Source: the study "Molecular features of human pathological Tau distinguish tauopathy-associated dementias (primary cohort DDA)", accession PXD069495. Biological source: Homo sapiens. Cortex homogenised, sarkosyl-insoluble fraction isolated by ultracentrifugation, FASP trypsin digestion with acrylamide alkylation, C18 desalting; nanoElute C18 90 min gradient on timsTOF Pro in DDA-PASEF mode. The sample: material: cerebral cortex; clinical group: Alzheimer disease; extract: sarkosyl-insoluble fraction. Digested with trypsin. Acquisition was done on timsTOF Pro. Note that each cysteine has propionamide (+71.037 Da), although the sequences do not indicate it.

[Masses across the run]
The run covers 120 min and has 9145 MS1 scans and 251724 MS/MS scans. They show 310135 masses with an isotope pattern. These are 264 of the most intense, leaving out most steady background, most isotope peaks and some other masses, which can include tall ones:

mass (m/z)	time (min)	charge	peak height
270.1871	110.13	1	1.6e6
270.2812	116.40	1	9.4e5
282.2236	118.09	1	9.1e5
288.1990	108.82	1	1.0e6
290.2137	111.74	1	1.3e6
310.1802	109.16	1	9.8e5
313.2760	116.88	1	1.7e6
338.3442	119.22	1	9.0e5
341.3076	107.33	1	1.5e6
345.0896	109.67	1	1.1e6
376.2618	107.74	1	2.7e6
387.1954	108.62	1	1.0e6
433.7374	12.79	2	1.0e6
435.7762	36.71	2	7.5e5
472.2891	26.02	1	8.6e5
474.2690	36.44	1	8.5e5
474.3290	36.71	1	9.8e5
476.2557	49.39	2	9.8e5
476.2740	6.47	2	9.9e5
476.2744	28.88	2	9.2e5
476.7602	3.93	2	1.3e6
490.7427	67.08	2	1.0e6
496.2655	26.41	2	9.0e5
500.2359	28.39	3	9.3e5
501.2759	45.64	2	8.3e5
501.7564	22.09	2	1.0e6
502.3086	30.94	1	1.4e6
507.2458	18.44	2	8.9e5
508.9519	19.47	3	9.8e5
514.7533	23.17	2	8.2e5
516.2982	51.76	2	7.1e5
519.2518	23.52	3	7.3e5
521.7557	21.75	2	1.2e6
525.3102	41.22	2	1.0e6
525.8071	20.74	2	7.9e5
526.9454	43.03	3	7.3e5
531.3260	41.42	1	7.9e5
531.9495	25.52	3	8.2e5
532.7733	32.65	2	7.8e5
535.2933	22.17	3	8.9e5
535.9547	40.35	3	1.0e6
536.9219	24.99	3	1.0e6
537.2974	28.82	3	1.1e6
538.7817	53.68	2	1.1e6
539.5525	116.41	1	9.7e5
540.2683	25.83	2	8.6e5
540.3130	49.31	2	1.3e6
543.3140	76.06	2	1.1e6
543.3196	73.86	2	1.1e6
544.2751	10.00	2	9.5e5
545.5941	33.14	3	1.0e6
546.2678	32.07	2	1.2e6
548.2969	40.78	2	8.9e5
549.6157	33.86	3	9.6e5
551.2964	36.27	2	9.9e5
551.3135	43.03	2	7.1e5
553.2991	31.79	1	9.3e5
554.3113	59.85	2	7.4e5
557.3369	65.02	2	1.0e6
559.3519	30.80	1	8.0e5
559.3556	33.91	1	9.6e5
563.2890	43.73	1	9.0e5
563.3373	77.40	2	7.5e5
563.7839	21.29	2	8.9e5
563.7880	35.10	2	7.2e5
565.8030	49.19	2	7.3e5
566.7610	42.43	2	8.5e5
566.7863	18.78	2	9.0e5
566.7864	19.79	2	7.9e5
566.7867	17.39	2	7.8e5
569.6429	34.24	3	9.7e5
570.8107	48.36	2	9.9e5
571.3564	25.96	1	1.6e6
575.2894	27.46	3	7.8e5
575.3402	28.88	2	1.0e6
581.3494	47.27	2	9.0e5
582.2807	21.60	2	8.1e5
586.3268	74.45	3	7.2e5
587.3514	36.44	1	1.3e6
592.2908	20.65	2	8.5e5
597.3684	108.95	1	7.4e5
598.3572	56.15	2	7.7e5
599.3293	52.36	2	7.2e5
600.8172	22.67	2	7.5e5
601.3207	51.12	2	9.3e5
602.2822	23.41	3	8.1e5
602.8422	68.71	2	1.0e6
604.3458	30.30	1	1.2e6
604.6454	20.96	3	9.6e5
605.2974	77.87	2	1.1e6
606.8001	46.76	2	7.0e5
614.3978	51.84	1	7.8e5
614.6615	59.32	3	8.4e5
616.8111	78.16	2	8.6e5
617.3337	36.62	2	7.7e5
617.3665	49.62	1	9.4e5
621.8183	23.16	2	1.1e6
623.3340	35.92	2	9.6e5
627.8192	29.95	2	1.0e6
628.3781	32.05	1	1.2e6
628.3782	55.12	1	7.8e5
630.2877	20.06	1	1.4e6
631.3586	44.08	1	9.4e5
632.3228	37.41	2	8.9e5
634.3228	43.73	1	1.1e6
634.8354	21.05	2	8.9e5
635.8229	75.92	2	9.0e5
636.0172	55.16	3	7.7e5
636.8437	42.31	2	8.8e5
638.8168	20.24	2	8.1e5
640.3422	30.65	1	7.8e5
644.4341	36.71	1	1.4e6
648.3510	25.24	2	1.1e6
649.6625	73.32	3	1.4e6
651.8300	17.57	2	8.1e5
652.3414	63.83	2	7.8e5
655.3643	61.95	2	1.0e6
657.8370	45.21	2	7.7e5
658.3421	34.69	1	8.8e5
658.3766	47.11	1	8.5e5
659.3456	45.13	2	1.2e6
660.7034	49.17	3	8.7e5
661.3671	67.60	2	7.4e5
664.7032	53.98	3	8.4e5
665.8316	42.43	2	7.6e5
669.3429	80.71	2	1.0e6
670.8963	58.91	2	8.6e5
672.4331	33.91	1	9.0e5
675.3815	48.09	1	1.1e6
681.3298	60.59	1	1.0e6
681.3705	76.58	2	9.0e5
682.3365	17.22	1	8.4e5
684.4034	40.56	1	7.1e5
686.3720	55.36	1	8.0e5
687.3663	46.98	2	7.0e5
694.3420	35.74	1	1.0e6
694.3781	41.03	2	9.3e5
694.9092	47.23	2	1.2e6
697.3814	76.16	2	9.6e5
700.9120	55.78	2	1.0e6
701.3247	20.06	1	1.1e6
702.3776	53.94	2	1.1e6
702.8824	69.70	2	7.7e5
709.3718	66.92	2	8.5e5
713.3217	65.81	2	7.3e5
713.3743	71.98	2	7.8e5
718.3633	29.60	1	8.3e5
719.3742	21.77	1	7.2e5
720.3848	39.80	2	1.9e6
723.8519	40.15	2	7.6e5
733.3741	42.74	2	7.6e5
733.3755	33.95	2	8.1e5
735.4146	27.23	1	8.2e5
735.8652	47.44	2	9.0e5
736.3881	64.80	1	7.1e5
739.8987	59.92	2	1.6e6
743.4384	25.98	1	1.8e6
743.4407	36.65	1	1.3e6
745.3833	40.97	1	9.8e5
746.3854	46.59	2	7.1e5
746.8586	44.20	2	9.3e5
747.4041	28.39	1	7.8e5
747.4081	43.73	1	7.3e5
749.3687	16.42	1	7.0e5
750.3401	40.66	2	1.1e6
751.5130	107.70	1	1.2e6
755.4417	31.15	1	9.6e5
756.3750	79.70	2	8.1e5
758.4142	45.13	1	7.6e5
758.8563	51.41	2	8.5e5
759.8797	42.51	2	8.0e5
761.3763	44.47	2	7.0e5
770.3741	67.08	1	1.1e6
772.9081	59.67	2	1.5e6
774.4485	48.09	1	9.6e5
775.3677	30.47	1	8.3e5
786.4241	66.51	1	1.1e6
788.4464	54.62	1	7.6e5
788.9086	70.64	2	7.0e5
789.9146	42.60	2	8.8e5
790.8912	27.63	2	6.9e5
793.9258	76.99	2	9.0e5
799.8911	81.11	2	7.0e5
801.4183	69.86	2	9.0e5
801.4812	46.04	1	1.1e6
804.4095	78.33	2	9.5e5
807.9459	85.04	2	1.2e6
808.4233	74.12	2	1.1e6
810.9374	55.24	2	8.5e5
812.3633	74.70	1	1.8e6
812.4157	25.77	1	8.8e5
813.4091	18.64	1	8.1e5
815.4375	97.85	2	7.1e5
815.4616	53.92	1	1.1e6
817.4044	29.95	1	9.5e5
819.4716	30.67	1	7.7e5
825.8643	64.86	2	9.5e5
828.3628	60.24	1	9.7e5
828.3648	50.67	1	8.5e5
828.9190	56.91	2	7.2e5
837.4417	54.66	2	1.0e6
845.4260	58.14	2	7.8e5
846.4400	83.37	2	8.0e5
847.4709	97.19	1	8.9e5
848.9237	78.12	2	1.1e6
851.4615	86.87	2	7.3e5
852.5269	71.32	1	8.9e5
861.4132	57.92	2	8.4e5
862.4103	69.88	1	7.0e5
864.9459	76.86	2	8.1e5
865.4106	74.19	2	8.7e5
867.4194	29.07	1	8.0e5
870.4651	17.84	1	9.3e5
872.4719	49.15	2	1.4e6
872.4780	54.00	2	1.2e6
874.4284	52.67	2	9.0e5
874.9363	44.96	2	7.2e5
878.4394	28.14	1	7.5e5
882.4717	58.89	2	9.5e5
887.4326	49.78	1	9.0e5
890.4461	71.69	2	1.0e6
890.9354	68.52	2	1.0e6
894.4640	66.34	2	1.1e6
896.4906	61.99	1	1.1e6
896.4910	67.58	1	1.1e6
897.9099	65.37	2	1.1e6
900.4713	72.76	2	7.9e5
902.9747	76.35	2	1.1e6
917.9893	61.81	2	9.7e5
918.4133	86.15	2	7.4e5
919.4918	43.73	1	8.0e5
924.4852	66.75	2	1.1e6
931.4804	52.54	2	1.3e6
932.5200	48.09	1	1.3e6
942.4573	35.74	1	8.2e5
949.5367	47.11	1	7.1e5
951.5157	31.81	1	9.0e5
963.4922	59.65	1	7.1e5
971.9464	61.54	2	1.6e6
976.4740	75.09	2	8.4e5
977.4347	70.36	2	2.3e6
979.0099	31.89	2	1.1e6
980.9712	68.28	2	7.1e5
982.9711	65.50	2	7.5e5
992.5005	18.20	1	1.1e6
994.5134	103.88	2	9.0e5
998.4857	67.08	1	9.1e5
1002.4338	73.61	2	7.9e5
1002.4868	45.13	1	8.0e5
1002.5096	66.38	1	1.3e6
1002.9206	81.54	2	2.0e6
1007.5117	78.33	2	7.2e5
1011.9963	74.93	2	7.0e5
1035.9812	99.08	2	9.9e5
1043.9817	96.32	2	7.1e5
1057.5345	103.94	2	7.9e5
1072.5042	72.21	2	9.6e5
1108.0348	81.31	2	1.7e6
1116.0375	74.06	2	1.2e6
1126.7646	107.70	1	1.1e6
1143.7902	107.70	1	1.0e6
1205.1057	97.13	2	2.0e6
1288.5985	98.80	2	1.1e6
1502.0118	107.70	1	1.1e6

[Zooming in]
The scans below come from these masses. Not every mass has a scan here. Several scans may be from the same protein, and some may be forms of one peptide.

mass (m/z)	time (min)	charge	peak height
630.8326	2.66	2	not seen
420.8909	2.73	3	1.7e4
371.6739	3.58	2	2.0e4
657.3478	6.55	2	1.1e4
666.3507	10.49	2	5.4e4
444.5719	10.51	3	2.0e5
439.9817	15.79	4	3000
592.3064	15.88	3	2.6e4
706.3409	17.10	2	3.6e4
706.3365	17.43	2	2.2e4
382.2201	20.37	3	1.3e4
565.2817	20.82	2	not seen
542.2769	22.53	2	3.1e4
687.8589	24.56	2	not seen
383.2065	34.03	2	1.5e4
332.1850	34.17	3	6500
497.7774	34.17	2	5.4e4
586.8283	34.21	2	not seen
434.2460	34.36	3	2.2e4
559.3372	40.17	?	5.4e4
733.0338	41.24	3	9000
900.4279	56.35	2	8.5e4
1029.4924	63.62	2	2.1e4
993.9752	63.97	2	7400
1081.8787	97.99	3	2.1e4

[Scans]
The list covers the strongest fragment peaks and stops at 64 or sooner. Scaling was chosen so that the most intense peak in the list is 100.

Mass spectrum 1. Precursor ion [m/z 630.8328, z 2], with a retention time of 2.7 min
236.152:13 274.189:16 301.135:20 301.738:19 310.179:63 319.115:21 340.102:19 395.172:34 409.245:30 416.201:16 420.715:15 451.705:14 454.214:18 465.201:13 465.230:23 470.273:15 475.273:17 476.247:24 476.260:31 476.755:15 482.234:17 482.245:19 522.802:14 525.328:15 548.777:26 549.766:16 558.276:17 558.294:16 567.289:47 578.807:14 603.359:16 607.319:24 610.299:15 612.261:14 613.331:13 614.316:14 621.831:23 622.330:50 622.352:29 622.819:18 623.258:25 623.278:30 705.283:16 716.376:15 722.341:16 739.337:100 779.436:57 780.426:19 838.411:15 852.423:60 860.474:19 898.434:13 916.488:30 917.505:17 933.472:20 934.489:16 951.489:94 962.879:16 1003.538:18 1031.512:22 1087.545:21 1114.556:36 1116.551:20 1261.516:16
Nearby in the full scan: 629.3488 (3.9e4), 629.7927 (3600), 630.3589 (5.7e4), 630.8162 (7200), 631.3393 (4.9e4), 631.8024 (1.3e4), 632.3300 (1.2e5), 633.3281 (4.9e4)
Suggested sequence: KTDHGAEIVYK
Est. probability: 99%
Peak labels: 310.179 is y2 +YK; 409.245 is y3 +V; 779.436 is y7; 916.488 is y8 +H; 1031.512 is y9 +D; 482.234 is b4; 610.299 is b6 +GA; 739.337 is b7 +E; 852.423 is b8 +I; 951.489 is b9 +V; 476.247 is b9^2+; 1114.556 is b10 +Y; 558.276 is y10-NH3^2+; 465.201 is b4-NH3; 933.472 is b9-H2O; 548.777 is b10-H2O^2+; 621.831 is precursor-H2O^2+; 622.330 is precursor-NH3^2+

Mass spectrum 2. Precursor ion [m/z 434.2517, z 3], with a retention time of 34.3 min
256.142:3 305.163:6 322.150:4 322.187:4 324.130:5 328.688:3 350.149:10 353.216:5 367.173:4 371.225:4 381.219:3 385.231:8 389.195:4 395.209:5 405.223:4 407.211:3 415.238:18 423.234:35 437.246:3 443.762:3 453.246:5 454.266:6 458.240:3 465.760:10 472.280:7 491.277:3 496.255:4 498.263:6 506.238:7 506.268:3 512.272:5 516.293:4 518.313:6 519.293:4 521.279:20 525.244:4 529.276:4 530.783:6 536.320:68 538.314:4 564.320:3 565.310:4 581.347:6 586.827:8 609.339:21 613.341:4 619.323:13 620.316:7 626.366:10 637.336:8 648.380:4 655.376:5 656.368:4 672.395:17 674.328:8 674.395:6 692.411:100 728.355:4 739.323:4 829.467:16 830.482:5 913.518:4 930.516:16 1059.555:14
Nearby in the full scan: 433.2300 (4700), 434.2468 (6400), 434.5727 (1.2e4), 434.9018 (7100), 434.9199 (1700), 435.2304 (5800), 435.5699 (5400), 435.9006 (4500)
Suggested sequence: KIETHK[+27.9949]LTFR
Est. probability: 90%
Peak labels: 322.187 is y2 +FR; 423.234 is y3 +T; 536.320 is y4 +L; 692.411 is y5 +K[+27.9949]; 829.467 is y6 +H; 415.238 is y6^2+; 930.516 is y7 +T; 465.760 is y7^2+; 1059.555 is y8 +E; 586.827 is y9^2+ +I; 371.225 is b3 +KIE; 472.280 is b4 +T; 609.339 is b5 +H; 305.163 is y2-NH3; 405.223 is y3-H2O; 518.313 is y4-H2O; 519.293 is y4-NH3; 674.395 is y5-H2O; 521.279 is y8-H2O^2+; 353.216 is b3-H2O; 454.266 is b4-H2O

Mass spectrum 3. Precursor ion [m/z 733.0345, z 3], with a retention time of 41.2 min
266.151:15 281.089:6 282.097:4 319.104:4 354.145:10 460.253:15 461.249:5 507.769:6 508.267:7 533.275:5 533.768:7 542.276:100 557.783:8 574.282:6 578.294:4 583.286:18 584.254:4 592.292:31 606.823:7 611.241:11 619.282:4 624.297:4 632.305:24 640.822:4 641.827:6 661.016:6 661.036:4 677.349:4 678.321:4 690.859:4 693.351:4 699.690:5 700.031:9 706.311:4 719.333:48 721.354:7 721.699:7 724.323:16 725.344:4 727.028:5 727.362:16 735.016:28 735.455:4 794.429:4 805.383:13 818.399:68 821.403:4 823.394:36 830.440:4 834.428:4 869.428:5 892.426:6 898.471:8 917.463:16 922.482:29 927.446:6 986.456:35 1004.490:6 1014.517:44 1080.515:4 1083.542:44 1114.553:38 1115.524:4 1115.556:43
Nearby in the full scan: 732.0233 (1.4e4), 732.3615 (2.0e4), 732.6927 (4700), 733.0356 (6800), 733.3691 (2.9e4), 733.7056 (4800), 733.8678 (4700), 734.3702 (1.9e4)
Suggested sequence: TDHGAEIVYKS[-18.0106]PVVSGDTSPR
Est. probability: 90%
Peak labels: 460.253 is y4; 632.305 is y6 +GD; 719.333 is y7 +S; 818.399 is y8 +V; 917.463 is y9 +V; 1014.517 is y10 +P; 507.769 is y10^2+; 1083.542 is y11 +S[-18.0106]; 542.276 is y11^2+; 922.482 is y18^2+; 354.145 is b3 +TDH; 611.241 is b6 +GAE; 724.323 is b7 +I; 823.394 is b8 +V; 986.456 is b9 +Y; 1114.553 is b10 +K; 557.783 is b10^2+; 592.292 is b11^2+ +S[-18.0106]; 640.822 is b12^2+ +P; 869.428 is b17^2+; 533.275 is y11-H2O^2+; 533.768 is y11-NH3^2+; 706.311 is b7-H2O; 805.383 is b8-H2O; 583.286 is b11-H2O^2+; 727.028 is precursor-H2O^3+; 727.362 is precursor-NH3^3+; 266.151 is int(S[-18.0106]PV); 508.267 is y10^2+ iso1; 1115.556 is b10 iso1

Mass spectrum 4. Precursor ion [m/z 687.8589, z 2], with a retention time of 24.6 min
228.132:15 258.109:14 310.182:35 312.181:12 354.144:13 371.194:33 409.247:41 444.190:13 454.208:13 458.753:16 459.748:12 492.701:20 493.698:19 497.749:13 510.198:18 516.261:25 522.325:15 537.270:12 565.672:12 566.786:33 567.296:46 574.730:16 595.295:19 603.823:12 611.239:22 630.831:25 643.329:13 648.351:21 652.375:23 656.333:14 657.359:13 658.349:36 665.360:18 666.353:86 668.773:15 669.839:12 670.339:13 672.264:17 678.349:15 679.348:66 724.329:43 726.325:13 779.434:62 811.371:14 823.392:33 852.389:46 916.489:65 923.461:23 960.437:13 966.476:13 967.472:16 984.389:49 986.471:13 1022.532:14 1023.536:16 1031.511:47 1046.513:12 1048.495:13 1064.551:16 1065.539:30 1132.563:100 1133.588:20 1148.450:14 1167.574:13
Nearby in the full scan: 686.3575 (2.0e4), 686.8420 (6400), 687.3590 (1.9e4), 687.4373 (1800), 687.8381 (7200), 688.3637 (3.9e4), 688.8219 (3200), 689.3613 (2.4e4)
Relative to scan 1, the neutral mass is about 114.05 Da heavier. The peaks in common include scan 1's y2, y3, y7, y8 and y9. Moved by the same mass: scan 1's b8 to 966.476 (b9 here), b9 to 1065.539 (b10 here).
Suggested sequence: [+43.0058]-AKTDHGAEIVYK
Est. probability: 75%
Close rivals: something unlisted (25%)
Peak labels: 310.182 is y2 +YK; 409.247 is y3 +V; 522.325 is y4 +I; 779.434 is y7 +GAE; 916.489 is y8 +H; 458.753 is y8^2+; 1031.511 is y9 +D; 516.261 is y9^2+; 1132.563 is y10 +T; 566.786 is y10^2+; 630.831 is y11^2+ +K; 724.329 is b7; 966.476 is b9 +EI; 1065.539 is b10 +V; 1048.495 is b10-NH3; 679.348 is precursor-NH3^2+; 258.109 is int(GAE); 354.144 is int(TDH); 371.194 is int(GAEI)

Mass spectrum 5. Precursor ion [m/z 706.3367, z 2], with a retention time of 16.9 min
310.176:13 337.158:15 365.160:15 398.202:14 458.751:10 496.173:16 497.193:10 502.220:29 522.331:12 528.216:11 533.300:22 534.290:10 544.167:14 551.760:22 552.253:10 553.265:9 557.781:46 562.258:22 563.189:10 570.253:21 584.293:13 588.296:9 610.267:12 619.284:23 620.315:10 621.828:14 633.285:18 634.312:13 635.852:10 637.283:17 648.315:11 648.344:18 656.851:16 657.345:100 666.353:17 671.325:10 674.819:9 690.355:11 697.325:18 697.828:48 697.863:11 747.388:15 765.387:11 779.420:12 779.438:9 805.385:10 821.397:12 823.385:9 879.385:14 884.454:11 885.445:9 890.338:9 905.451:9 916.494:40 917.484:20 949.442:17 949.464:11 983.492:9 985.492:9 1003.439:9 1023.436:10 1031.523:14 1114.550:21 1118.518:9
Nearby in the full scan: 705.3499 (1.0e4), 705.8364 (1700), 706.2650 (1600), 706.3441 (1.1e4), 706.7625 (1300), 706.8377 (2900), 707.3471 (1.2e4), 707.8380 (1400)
Compared with scan 1, the neutral mass is about 151.01 Da heavier. Shared peaks include that scan's y2, y7, y8 and y9. Shifted by that mass, divided by the ion's charge: scan 1's b7 to 890.338 (b8 here), b8 to 1003.439 (b9 here), b9^2+ to 551.760 (b10^2+ here).
Suggested sequence: AKT[+79.9663]DHGAEIVYK
Est. probability: 99%
Peak labels: 310.176 is y2 +YK; 522.331 is y4 +IV; 779.438 is y7 +GAE; 916.494 is y8 +H; 458.751 is y8^2+; 1031.523 is y9 +D; 890.338 is b8; 1003.439 is b9 +I; 502.220 is b9^2+; 551.760 is b10^2+ +V; 633.285 is b11^2+ +Y; 1114.550 is y10-H3PO4; 557.781 is y10-H3PO4^2+; 621.828 is y11-H3PO4^2+; 398.202 is b4-H3PO4; 905.451 is b9-H3PO4; 584.293 is b11-H3PO4^2+; 657.345 is precursor-H3PO4^2+; 697.325 is precursor-H2O^2+; 697.828 is precursor-NH3^2+

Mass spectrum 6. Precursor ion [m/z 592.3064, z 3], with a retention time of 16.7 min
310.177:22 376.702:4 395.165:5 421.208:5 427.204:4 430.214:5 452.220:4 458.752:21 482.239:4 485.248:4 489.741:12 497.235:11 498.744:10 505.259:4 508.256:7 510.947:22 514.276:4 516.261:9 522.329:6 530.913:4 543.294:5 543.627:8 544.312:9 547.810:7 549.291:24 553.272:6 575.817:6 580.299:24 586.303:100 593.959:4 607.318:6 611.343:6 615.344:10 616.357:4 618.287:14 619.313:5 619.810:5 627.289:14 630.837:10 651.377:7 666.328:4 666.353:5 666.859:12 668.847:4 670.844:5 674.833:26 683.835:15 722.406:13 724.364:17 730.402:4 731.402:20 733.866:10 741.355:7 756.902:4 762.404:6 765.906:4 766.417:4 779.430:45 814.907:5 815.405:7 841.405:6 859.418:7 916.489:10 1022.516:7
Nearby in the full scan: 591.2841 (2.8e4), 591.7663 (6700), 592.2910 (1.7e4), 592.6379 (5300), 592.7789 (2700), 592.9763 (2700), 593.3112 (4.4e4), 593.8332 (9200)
Against scan 1, the neutral mass is about 514.25 Da heavier. Shared peaks include that scan's y2, y7 and y8.
Suggested sequence: EN[+0.9840]AKAKTDHGAEIVYK
Est. probability: 95%
Peak labels: 310.177 is y2 +YK; 522.329 is y4 +IV; 651.377 is y5 +E; 722.406 is y6 +A; 779.430 is y7 +G; 916.489 is y8 +H; 458.752 is y8^2+; 516.261 is y9^2+ +D; 630.837 is y11^2+ +KT; 666.353 is y12^2+ +A; 730.402 is y13^2+ +K; 765.906 is y14^2+ +A; 510.947 is y14^3+; 549.291 is y15^3+ +N[+0.9840]; 859.418 is b8; 430.214 is b8^2+; 498.744 is b9^2+ +H; 627.289 is b12^2+ +GAE; 683.835 is b13^2+ +I; 814.907 is b15^2+ +VY; 762.404 is y7-NH3; 756.902 is y14-H2O^2+; 497.235 is b5-H2O; 841.405 is b8-H2O; 421.208 is b8-H2O^2+; 489.741 is b9-H2O^2+; 618.287 is b12-H2O^2+; 674.833 is b13-H2O^2+; 724.364 is b14-H2O^2+; 586.303 is precursor-H2O^3+; 482.239 is int(KTDH); 815.405 is b15^2+ iso1

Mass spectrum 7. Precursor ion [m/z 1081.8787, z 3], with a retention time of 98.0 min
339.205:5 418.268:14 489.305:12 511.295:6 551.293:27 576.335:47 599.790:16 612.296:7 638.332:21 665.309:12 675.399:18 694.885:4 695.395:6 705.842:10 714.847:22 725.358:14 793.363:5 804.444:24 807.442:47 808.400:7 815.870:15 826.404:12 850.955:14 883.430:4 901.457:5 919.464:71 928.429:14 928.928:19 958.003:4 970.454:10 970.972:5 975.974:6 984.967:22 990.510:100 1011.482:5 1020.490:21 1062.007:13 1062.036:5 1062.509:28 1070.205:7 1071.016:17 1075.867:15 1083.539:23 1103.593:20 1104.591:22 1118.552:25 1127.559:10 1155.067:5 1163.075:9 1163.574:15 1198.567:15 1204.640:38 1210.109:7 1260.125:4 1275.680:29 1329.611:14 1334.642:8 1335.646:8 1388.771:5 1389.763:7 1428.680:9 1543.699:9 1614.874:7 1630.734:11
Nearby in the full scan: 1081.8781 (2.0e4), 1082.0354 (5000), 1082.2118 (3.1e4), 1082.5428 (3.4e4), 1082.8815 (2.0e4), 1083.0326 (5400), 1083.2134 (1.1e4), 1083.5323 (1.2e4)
Suggested sequence: HLSNVSSTGSIDMVDSPQLATLADEVSASLAK
Est. probability: 99%
Peak labels: 418.268 is y4; 489.305 is y5 +A; 576.335 is y6 +S; 675.399 is y7 +V; 804.444 is y8 +E; 919.464 is y9 +D; 990.510 is y10 +A; 1103.593 is y11 +L; 1204.640 is y12 +T; 1275.680 is y13 +A; 1388.771 is y14 +L; 694.885 is y14^2+; 807.442 is y16^2+ +PQ; 850.955 is y17^2+ +S; 958.003 is y19^2+ +VD; 1260.125 is y25^2+; 551.293 is b5; 638.332 is b6 +S; 725.358 is b7 +S; 826.404 is b8 +T; 883.430 is b9 +G; 970.454 is b10 +S; 1083.539 is b11 +I; 1198.567 is b12 +D; 599.790 is b12^2+; 1329.611 is b13 +M; 665.309 is b13^2+; 1428.680 is b14 +V; 714.847 is b14^2+; 1543.699 is b15 +D; 1630.734 is b16 +S; 815.870 is b16^2+; 928.429 is b18^2+ +PQ; 984.967 is b19^2+ +L; 1020.490 is b20^2+ +A; 1071.016 is b21^2+ +T; 1127.559 is b22^2+ +L; 1163.075 is b23^2+ +A; 1334.642 is b26^2+ +DEV; 901.457 is y9-H2O; 808.400 is b8-H2O; 705.842 is b14-H2O^2+; 975.974 is b19-H2O^2+; 1011.482 is b20-H2O^2+; 1062.007 is b21-H2O^2+; 1062.509 is b21-NH3^2+; 1118.552 is b22-H2O^2+; 1075.867 is precursor-H2O^3+; 339.205 is int(PQL); 928.928 is b18^2+ iso1; 1104.591 is y11 iso1; 1163.574 is b23^2+ iso1; 1389.763 is y14 iso1

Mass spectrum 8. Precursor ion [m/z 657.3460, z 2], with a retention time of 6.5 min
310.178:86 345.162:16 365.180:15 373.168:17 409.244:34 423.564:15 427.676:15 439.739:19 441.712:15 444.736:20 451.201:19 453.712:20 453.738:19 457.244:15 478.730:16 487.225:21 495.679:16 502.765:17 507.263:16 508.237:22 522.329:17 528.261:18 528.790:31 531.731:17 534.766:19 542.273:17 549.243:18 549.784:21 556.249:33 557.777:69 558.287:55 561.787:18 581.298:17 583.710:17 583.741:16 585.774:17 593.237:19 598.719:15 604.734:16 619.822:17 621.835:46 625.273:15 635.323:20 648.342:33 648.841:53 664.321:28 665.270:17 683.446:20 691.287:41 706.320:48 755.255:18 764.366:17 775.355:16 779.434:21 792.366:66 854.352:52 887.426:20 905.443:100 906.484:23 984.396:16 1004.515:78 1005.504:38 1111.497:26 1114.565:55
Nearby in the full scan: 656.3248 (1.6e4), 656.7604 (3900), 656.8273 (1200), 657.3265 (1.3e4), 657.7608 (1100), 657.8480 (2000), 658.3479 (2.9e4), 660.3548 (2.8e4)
Suggested sequence: AKT[-18.0106]DHGAEIVYK
Est. probability: 45%
Close rivals: AKTD[-18.0106]HGAEIVYK (40%); something unlisted (15%)
The site of the modification is ambiguous.
Peak labels (top candidate): 310.178 is y2 +YK; 409.244 is y3 +V; 522.329 is y4 +I; 779.434 is y7 +GAE; 1114.565 is y10 +T[-18.0106]DH; 557.777 is y10^2+; 621.835 is y11^2+ +K; 792.366 is b8; 905.443 is b9 +I; 1004.515 is b10 +V; 502.765 is b10^2+; 507.263 is y9-H2O^2+; 887.426 is b9-H2O; 648.342 is precursor-H2O^2+; 648.841 is precursor-NH3^2+

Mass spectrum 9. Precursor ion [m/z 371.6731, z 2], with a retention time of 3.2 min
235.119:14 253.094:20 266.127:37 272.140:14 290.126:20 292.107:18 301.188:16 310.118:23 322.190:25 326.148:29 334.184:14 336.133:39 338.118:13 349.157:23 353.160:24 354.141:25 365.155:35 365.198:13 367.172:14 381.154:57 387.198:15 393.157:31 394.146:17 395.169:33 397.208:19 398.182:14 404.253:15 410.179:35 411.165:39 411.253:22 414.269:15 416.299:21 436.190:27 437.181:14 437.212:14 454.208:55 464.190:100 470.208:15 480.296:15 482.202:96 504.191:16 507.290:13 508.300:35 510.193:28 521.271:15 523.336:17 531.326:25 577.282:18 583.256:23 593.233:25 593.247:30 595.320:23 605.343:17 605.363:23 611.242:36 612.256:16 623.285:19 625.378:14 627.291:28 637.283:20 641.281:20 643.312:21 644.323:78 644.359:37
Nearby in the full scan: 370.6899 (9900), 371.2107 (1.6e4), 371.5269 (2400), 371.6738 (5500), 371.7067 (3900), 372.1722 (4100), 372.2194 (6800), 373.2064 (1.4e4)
Suggested sequence: TDHGAEI
Est. probability: 95%
Peak labels: 641.281 is y6; 354.141 is b3 +TDH; 411.165 is b4 +G; 482.202 is b5 +A; 611.242 is b6 +E; 623.285 is y6-H2O; 336.133 is b3-H2O; 393.157 is b4-H2O; 464.190 is b5-H2O; 593.233 is b6-H2O; 326.148 is a3; 454.208 is a5; 266.127 is int(HGA); 310.118 is int(DHG); 381.154 is int(DHGA); 395.169 is int(HGAE)

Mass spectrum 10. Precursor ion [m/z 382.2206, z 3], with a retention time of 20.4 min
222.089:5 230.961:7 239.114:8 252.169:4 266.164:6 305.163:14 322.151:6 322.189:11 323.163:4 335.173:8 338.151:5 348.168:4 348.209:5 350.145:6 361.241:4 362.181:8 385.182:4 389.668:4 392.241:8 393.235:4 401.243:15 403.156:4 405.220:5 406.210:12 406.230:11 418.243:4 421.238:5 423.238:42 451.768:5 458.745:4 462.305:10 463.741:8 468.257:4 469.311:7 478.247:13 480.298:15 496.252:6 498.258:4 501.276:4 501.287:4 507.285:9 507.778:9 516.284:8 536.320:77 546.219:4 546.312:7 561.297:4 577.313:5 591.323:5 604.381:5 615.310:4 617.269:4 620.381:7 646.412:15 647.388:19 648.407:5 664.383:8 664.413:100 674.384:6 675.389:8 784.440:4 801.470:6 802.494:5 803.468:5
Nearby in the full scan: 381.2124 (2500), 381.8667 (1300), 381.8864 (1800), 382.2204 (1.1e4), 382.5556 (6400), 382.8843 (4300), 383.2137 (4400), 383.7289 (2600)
Against scan 2, the neutral mass is about 156.09 Da lighter. Shared peaks include scan 2's y2, y3 and y4.
Suggested sequence: IETHKLTFR
Est. probability: 99%
Peak labels: 322.189 is y2 +FR; 423.238 is y3 +T; 536.320 is y4 +L; 664.413 is y5 +K; 801.470 is y6 +H; 401.243 is y6^2+; 451.768 is y7^2+ +T; 516.284 is y8^2+ +E; 305.163 is y2-NH3; 405.220 is y3-H2O; 406.210 is y3-NH3; 646.412 is y5-H2O; 647.388 is y5-NH3; 784.440 is y6-NH3; 392.241 is y6-H2O^2+; 507.285 is y8-H2O^2+; 507.778 is y8-NH3^2+; 591.323 is b5-H2O; 239.114 is int(TH); 266.164 is int(HK); 496.252 is int(ETHK)

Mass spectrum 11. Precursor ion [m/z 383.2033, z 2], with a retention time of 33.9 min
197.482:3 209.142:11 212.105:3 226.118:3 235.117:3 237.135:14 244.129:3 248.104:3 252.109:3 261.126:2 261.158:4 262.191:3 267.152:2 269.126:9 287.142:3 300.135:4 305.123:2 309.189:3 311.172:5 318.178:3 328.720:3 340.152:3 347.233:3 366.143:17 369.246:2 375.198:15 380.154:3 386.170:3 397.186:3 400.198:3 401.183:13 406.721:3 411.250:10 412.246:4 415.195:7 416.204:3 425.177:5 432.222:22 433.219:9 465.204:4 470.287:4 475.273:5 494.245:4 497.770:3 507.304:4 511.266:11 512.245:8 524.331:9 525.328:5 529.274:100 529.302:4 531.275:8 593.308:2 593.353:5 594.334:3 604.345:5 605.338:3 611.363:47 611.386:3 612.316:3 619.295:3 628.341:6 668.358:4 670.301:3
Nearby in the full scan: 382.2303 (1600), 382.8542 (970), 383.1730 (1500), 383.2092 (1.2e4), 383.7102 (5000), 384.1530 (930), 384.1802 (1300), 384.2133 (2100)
Suggested sequence: HVPGGGNK
Est. probability: 99%
Peak labels: 261.158 is y2 +NK; 318.178 is y3 +G; 375.198 is y4 +G; 432.222 is y5 +G; 529.274 is y6 +P; 628.341 is y7 +V; 237.135 is b2 +HV; 619.295 is b7; 244.129 is y2-NH3; 415.195 is y5-NH3; 512.245 is y6-NH3; 209.142 is a2; 212.105 is int(PGG); 269.126 is int(PGGG); 311.172 is int(VPGG)

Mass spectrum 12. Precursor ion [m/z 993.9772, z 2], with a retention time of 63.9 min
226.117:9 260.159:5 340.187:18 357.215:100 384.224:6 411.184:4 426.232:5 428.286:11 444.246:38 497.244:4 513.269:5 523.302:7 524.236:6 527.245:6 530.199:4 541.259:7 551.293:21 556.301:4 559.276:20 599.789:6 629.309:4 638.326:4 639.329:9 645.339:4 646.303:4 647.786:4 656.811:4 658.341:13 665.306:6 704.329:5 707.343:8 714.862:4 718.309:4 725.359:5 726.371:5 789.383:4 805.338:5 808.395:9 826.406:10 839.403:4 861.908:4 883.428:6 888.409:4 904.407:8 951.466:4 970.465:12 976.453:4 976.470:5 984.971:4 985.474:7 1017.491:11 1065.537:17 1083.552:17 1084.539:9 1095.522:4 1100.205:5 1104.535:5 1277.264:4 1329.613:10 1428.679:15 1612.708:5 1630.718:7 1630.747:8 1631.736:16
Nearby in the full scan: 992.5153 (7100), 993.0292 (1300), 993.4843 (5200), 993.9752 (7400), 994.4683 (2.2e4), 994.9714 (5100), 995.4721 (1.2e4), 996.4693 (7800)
Against scan 7, this peptide measures about 1256.67 Da lighter. Recurring here: that scan's b9, b10, b11, b12^2+, b13, b13^2+, b14 and b16.
Suggested sequence: HLSNVSSTGSIDMVDSPQL
Est. probability: 99%
Peak labels: 260.159 is y2 +QL; 357.215 is y3 +P; 444.246 is y4 +S; 559.276 is y5 +D; 658.341 is y6 +V; 789.383 is y7 +M; 904.407 is y8 +D; 1017.491 is y9 +I; 1104.535 is y10 +S; 551.293 is b5; 638.326 is b6 +S; 725.359 is b7 +S; 826.406 is b8 +T; 883.428 is b9 +G; 970.465 is b10 +S; 1083.552 is b11 +I; 599.789 is b12^2+ +D; 1329.613 is b13 +M; 665.306 is b13^2+; 1428.679 is b14 +V; 1630.747 is b16 +DS; 340.187 is y3-NH3; 426.232 is y4-H2O; 541.259 is y5-H2O; 707.343 is b7-H2O; 808.395 is b8-H2O; 1065.537 is b11-H2O; 523.302 is a5; 984.971 is precursor-H2O^2+; 985.474 is precursor-NH3^2+; 226.117 is int(PQ)

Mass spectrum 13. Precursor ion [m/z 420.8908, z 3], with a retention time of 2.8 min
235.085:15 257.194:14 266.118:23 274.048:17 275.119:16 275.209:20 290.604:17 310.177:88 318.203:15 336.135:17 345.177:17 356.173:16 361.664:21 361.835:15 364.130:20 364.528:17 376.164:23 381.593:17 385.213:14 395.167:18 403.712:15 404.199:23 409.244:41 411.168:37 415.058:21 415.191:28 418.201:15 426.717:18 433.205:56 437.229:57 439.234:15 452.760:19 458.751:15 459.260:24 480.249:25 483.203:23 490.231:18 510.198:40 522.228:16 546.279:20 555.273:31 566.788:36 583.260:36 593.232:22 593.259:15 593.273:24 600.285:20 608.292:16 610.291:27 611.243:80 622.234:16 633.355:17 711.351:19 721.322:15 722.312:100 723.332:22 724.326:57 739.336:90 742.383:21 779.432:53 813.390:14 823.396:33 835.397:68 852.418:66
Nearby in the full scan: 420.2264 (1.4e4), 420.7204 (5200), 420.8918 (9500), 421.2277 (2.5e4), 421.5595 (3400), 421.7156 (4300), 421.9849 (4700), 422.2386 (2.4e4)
The same neutral mass as scan 1, at another charge and at about the same time. Recurring here: that scan's b6, b7, b8, y2, y3 and y7.
Suggested sequence: KTDHGAEIVYK
Est. probability: 99%
Peak labels: 310.177 is y2 +YK; 409.244 is y3 +V; 779.432 is y7; 458.751 is y8^2+ +H; 566.788 is y10^2+ +TD; 345.177 is b3 +KTD; 610.291 is b6 +HGA; 739.336 is b7 +E; 852.418 is b8 +I; 426.717 is b8^2+; 633.355 is y5-H2O; 522.228 is b5-NH3; 593.273 is b6-NH3; 721.322 is b7-H2O; 722.312 is b7-NH3; 361.664 is b7-NH3^2+; 835.397 is b8-NH3; 418.201 is b8-NH3^2+; 395.167 is int(HGAE)

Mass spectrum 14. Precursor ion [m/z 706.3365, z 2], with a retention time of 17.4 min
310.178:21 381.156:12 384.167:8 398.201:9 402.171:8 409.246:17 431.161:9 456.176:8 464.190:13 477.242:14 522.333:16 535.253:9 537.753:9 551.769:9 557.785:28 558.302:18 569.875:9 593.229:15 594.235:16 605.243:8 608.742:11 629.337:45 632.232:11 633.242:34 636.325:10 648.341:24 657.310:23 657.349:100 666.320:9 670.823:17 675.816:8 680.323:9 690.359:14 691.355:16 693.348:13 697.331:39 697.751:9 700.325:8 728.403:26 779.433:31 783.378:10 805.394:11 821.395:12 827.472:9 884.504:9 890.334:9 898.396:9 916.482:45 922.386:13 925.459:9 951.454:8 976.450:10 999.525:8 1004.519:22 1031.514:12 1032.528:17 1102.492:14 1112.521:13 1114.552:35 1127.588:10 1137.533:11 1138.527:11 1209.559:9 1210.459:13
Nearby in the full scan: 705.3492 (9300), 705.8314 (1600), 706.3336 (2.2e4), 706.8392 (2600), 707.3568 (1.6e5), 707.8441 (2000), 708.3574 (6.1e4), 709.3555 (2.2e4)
The same precursor as scan 5 and at about the same time. Shared peaks include scan 5's b8, y2, y4, y7, y8 and y9.
Suggested sequence: AKT[+79.9663]DHGAEIVYK
Est. probability: 99%
Peak labels: 310.178 is y2 +YK; 409.246 is y3 +V; 522.333 is y4 +I; 779.433 is y7 +GAE; 916.482 is y8 +H; 1031.514 is y9 +D; 670.823 is y11^2+ +KT[+79.9663]; 381.156 is b3 +AKT[+79.9663]; 633.242 is b5 +DH; 890.334 is b8 +GAE; 1102.492 is b10 +IV; 1114.552 is y10-H3PO4; 557.785 is y10-H3PO4^2+; 398.201 is b4-H3PO4; 535.253 is b5-H3PO4; 1004.519 is b10-H3PO4; 605.243 is a5; 657.349 is precursor-H3PO4^2+; 697.331 is precursor-H2O^2+

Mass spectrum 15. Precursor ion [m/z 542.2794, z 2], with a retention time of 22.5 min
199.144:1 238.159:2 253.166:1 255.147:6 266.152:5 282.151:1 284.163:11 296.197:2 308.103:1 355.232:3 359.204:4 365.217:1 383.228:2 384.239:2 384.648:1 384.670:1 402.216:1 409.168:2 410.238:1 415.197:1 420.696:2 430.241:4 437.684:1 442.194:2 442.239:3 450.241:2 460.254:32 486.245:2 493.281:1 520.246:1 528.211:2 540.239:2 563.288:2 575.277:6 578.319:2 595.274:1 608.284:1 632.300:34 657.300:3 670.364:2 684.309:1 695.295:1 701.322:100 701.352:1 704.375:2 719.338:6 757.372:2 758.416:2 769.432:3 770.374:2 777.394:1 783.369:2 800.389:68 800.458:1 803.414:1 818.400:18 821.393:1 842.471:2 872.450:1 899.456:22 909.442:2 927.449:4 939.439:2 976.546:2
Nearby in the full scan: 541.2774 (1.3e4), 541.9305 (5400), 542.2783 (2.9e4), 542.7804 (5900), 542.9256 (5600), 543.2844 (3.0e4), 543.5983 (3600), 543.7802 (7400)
Suggested sequence: SPVVS[-18.0106]GDTSPR
Est. probability: 90%
Peak labels: 359.204 is y3 +SPR; 460.254 is y4 +T; 575.277 is y5 +D; 632.300 is y6 +G; 701.322 is y7 +S[-18.0106]; 800.389 is y8 +V; 899.456 is y9 +V; 450.241 is y9^2+; 284.163 is b3 +SPV; 383.228 is b4 +V; 909.442 is b10; 255.147 is y2-NH3; 442.239 is y4-H2O; 783.369 is y8-NH3; 266.152 is b3-H2O; 365.217 is b4-H2O; 355.232 is a4; 199.144 is int(VV); 296.197 is int(PVV)

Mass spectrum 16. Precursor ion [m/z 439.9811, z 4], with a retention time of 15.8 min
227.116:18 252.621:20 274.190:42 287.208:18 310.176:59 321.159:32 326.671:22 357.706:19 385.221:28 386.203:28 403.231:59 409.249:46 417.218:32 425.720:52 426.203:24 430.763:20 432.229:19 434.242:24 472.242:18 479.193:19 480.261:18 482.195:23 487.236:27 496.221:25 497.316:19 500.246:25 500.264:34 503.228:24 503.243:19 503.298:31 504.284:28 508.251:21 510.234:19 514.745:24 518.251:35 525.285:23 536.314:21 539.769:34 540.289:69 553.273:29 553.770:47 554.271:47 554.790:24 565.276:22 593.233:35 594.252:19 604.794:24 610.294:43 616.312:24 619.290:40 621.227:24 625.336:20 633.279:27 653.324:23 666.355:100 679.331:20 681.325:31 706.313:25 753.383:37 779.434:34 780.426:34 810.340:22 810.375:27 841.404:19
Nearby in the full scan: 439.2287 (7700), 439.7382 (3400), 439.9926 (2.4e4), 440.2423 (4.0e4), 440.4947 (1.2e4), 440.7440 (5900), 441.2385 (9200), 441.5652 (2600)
Relative to scan 6, this peptide measures about 18.00 Da lighter. Recurring here: scan 6's y2, y7 and y12^2+. Shifted by that mass: that scan's b8 to 841.404.
Suggested sequence: EN[-17.0265]AKAKTDHGAEIVYK
Est. probability: 55%
Close rivals: something unlisted (45%)
Peak labels: 310.176 is y2 +YK; 409.249 is y3 +V; 779.434 is y7; 666.355 is y12^2+; 426.203 is b4; 625.336 is b6 +AK; 841.404 is b8 +TD; 518.251 is b10^2+ +HG; 553.770 is b11^2+ +A; 554.271 is b11^2+ iso1

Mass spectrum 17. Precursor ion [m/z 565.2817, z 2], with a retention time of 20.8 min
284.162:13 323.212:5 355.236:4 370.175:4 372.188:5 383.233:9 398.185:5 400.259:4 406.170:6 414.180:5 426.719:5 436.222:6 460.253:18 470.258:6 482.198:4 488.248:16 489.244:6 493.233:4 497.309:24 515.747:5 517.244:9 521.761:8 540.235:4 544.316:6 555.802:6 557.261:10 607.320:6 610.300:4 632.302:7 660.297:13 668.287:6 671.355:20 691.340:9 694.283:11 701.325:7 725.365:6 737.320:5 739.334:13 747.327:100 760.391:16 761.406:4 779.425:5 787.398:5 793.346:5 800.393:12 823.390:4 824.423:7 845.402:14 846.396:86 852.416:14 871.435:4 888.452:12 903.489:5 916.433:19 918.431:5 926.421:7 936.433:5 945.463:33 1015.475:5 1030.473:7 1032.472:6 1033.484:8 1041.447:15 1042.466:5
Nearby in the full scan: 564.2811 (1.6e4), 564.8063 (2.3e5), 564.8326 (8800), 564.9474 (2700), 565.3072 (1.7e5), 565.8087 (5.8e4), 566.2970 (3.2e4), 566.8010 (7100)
Against scan 15, the neutral mass is about 46.00 Da heavier. Recurring here: scan 15's b3 and b4. Moved by the same mass: that scan's y7 to 747.327, y8 to 846.396, y9 to 945.463.
Suggested sequence: SPVVSGDTS[+27.9949]PR
Est. probability: 60%
Close rivals: SPVVSGDT[+27.9949]SPR (15%); SPVVS[+27.9949]GDTSPR (10%); something unlisted (15%)
The site of the modification is ambiguous.
Peak labels (top candidate): 488.248 is y4; 660.297 is y6 +GD; 747.327 is y7 +S; 846.396 is y8 +V; 945.463 is y9 +V; 521.761 is y10^2+ +P; 284.162 is b3 +SPV; 383.233 is b4 +V; 470.258 is b5 +S; 370.175 is y3-NH3; 355.236 is a4

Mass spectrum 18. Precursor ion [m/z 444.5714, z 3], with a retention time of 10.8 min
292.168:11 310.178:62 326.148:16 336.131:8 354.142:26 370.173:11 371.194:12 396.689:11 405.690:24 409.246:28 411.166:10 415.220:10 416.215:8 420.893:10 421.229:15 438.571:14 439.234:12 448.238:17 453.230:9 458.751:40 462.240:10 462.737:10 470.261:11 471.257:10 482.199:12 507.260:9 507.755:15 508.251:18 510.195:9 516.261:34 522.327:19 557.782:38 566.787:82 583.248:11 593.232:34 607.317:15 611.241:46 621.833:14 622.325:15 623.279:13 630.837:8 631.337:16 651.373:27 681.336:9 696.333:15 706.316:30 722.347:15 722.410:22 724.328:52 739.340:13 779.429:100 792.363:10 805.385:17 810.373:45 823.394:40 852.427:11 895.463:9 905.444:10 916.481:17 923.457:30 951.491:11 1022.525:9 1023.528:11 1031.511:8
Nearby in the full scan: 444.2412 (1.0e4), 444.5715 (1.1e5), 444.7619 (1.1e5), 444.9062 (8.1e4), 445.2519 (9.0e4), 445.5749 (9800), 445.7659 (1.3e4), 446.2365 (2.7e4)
Against scan 1, the neutral mass is about 71.04 Da heavier. The peaks in common include scan 1's y2, y3, y7, y8 and y9. Shifted by that mass: scan 1's b6 to 681.336 (b7 here), b7 to 810.373 (b8 here), b8 to 923.457 (b9 here), b9 to 1022.525 (b10 here).
Suggested sequence: AKTDHGAEIVYK
Est. probability: 99%
Peak labels: 310.178 is y2 +YK; 409.246 is y3 +V; 522.327 is y4 +I; 651.373 is y5 +E; 722.410 is y6 +A; 779.429 is y7 +G; 916.481 is y8 +H; 458.751 is y8^2+; 1031.511 is y9 +D; 516.261 is y9^2+; 566.787 is y10^2+ +T; 630.837 is y11^2+ +K; 420.893 is y11^3+; 416.215 is b4; 681.336 is b7 +HGA; 810.373 is b8 +E; 405.690 is b8^2+; 923.457 is b9 +I; 462.240 is b9^2+; 1022.525 is b10 +V; 292.168 is y2-H2O; 507.260 is y9-H2O^2+; 507.755 is y9-NH3^2+; 557.782 is y10-H2O^2+; 621.833 is y11-H2O^2+; 622.325 is y11-NH3^2+; 792.363 is b8-H2O; 396.689 is b8-H2O^2+; 905.444 is b9-H2O; 453.230 is b9-H2O^2+; 895.463 is a9; 438.571 is precursor-H2O^3+; 336.131 is int(TDH-H2O); 354.142 is int(TDH); 371.194 is int(GAEI); 411.166 is int(TDHG); 421.229 is y11^3+ iso1; 1023.528 is b10 iso1

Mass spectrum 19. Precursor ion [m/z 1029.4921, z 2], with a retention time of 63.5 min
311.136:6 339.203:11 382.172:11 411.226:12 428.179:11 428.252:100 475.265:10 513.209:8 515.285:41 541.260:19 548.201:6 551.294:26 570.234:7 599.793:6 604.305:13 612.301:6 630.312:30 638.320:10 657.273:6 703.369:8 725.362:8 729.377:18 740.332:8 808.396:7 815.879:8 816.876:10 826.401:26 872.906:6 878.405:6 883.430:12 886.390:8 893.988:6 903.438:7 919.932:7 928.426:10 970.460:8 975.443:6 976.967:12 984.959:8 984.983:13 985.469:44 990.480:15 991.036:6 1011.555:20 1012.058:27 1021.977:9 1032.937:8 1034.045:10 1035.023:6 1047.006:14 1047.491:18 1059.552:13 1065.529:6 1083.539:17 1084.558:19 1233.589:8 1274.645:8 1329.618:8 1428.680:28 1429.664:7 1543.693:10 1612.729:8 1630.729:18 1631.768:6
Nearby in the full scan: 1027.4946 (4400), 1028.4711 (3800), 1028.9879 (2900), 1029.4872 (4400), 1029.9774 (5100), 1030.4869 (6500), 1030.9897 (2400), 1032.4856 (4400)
Against scan 12, this peptide measures about 71.03 Da heavier. Shared peaks include that scan's b8, b9, b10, b11, b12^2+, b13, b14 and b16. Shifted by that mass: scan 12's y3 to 428.252 (y4 here), y4 to 515.285 (y5 here), y5 to 630.312 (y6 here), y6 to 729.377 (y7 here), y8 to 975.443 (y9 here).
Suggested sequence: HLSNVSSTGSIDMVDSPQLA
Est. probability: 99%
Peak labels: 428.252 is y4; 515.285 is y5 +S; 630.312 is y6 +D; 729.377 is y7 +V; 975.443 is y9 +DM; 551.294 is b5; 638.320 is b6 +S; 725.362 is b7 +S; 826.401 is b8 +T; 883.430 is b9 +G; 970.460 is b10 +S; 1083.539 is b11 +I; 599.793 is b12^2+ +D; 1329.618 is b13 +M; 1428.680 is b14 +V; 1543.693 is b15 +D; 1630.729 is b16 +S; 815.879 is b16^2+; 928.426 is b18^2+ +PQ; 984.959 is b19^2+ +L; 411.226 is y4-NH3; 612.301 is y6-H2O; 808.396 is b8-H2O; 1065.529 is b11-H2O; 1612.729 is b16-H2O; 919.932 is b18-NH3^2+; 339.203 is int(PQL); 428.179 is int(DSPQ)

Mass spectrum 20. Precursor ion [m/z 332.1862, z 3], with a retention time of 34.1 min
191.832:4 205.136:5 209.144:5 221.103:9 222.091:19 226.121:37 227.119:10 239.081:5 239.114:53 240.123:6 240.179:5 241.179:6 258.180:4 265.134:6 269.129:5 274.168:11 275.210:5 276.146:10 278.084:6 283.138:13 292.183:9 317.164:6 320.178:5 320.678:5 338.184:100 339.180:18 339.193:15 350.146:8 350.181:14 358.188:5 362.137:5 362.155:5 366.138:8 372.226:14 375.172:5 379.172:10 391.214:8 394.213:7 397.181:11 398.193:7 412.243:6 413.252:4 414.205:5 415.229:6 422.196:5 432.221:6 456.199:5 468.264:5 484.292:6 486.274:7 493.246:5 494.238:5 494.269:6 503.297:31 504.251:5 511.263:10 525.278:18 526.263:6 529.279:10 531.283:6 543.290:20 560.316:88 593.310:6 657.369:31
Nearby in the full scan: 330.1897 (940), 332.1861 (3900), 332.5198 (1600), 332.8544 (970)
Suggested sequence: THVPGGGNKK
Est. probability: 99%
Peak labels: 275.210 is y2 +KK; 503.297 is y5 +GGN; 560.316 is y6 +G; 657.369 is y7 +P; 239.114 is b2 +TH; 338.184 is b3 +V; 258.180 is y2-NH3; 372.226 is y3-NH3; 486.274 is y5-NH3; 543.290 is y6-NH3; 320.678 is y7-NH3^2+; 221.103 is b2-H2O; 320.178 is b3-H2O; 511.263 is int(PGGGNK)

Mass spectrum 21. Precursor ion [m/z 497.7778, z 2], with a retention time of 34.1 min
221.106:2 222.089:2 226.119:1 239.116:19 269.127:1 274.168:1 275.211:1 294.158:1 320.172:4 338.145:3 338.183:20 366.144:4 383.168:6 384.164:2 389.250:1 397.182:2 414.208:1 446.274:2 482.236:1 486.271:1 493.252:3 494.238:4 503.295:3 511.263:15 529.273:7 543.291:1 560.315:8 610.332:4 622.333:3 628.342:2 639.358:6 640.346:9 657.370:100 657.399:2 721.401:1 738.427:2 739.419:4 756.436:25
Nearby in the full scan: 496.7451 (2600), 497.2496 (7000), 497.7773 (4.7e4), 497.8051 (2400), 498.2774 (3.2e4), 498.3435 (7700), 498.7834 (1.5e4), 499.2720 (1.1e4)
The same neutral mass as scan 20, at another charge and at about the same time. Shared peaks include scan 20's b2, b3, y2, y5, y6 and y7.
Suggested sequence: THVPGGGNKK
Est. probability: 99%
Peak labels: 275.211 is y2 +KK; 389.250 is y3 +N; 446.274 is y4 +G; 503.295 is y5 +G; 560.315 is y6 +G; 657.370 is y7 +P; 756.436 is y8 +V; 239.116 is b2 +TH; 338.183 is b3 +V; 486.271 is y5-NH3; 543.291 is y6-NH3; 640.346 is y7-NH3; 739.419 is y8-NH3; 221.106 is b2-H2O; 320.172 is b3-H2O; 269.127 is int(PGGG); 383.168 is int(PGGGN); 511.263 is int(PGGGNK)

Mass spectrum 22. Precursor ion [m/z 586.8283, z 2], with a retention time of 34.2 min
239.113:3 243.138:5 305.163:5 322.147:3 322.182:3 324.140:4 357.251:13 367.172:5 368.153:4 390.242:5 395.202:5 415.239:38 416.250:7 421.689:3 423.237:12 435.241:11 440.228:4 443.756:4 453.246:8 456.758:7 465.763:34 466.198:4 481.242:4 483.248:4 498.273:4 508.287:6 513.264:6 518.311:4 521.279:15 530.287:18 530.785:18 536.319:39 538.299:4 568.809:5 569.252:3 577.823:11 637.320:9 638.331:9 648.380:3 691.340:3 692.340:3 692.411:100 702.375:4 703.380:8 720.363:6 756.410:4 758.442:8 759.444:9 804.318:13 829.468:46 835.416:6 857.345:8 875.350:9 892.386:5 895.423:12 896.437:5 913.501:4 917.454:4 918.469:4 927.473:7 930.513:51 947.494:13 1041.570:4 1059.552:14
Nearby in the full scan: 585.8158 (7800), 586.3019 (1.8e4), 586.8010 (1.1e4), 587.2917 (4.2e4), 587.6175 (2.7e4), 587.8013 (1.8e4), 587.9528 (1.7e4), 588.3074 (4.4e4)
Against scan 10, the neutral mass is about 28.00 Da heavier. Recurring here: that scan's y2, y3 and y4. Moved by the same mass, divided by the ion's charge: scan 10's y5 to 692.411, y6 to 829.468, y6^2+ to 415.239, y7^2+ to 465.763, y8^2+ to 530.287.
Suggested sequence: IETHK[+27.9949]LTFR
Est. probability: 90%
Peak labels: 322.182 is y2 +FR; 423.237 is y3 +T; 536.319 is y4 +L; 692.411 is y5 +K[+27.9949]; 829.468 is y6 +H; 415.239 is y6^2+; 930.513 is y7 +T; 465.763 is y7^2+; 1059.552 is y8 +E; 530.287 is y8^2+; 243.138 is b2 +IE; 481.242 is b4 +TH; 637.320 is b5 +K[+27.9949]; 305.163 is y2-NH3; 518.311 is y4-H2O; 913.501 is y7-NH3; 456.758 is y7-H2O^2+; 521.279 is y8-H2O^2+; 453.246 is a4; 577.823 is precursor-H2O^2+; 239.113 is int(TH); 395.202 is int(THK[+27.9949]); 508.287 is int(THK[+27.9949]L); 530.785 is y8^2+ iso1

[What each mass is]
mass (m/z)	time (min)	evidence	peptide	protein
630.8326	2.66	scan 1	KTDHGAEIVYK	MAPT
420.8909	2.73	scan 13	KTDHGAEIVYK	MAPT
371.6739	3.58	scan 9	TDHGAEI	MAPT
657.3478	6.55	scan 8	AKT[-18.0106]DHGAEIVYK (site uncertain)	MAPT
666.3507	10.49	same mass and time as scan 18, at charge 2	AKTDHGAEIVYK	MAPT
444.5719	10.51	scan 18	AKTDHGAEIVYK	MAPT
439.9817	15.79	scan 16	EN[-17.0265]AKAKTDHGAEIVYK (uncertain)	MAPT, if the peptide is right
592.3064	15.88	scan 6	EN[+0.9840]AKAKTDHGAEIVYK	MAPT
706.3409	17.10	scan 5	AKT[+79.9663]DHGAEIVYK	MAPT
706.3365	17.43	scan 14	AKT[+79.9663]DHGAEIVYK	MAPT
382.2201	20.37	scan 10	IETHKLTFR	MAPT
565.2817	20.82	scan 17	SPVVSGDTS[+27.9949]PR (site uncertain)	MAPT
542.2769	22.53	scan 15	SPVVS[-18.0106]GDTSPR	MAPT
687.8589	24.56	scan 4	[+43.0058]-AKTDHGAEIVYK (uncertain)	MAPT, if the peptide is right
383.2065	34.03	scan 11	HVPGGGNK	MAPT
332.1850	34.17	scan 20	THVPGGGNKK	MAPT
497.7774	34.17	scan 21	THVPGGGNKK	MAPT
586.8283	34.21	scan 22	IETHK[+27.9949]LTFR	MAPT
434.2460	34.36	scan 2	KIETHK[+27.9949]LTFR	MAPT
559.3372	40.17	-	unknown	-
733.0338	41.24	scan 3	TDHGAEIVYKS[-18.0106]PVVSGDTSPR	MAPT
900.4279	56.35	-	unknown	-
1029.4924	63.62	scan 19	HLSNVSSTGSIDMVDSPQLA	MAPT
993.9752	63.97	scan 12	HLSNVSSTGSIDMVDSPQL	MAPT
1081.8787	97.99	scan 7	HLSNVSSTGSIDMVDSPQLATLADEVSASLAK	MAPT

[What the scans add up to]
- Scans 1, 2, 3, 5, 6, 7, 8, 9, 10, 11, 12, 13, 14, 15, 17, 18, 19, 20, 21 and 22: 13 peptides of Microtubule-associated protein tau (MAPT, P10636). These scans cover residues 678-755 of its 758 residues. Scans 4 and 16 may belong here too.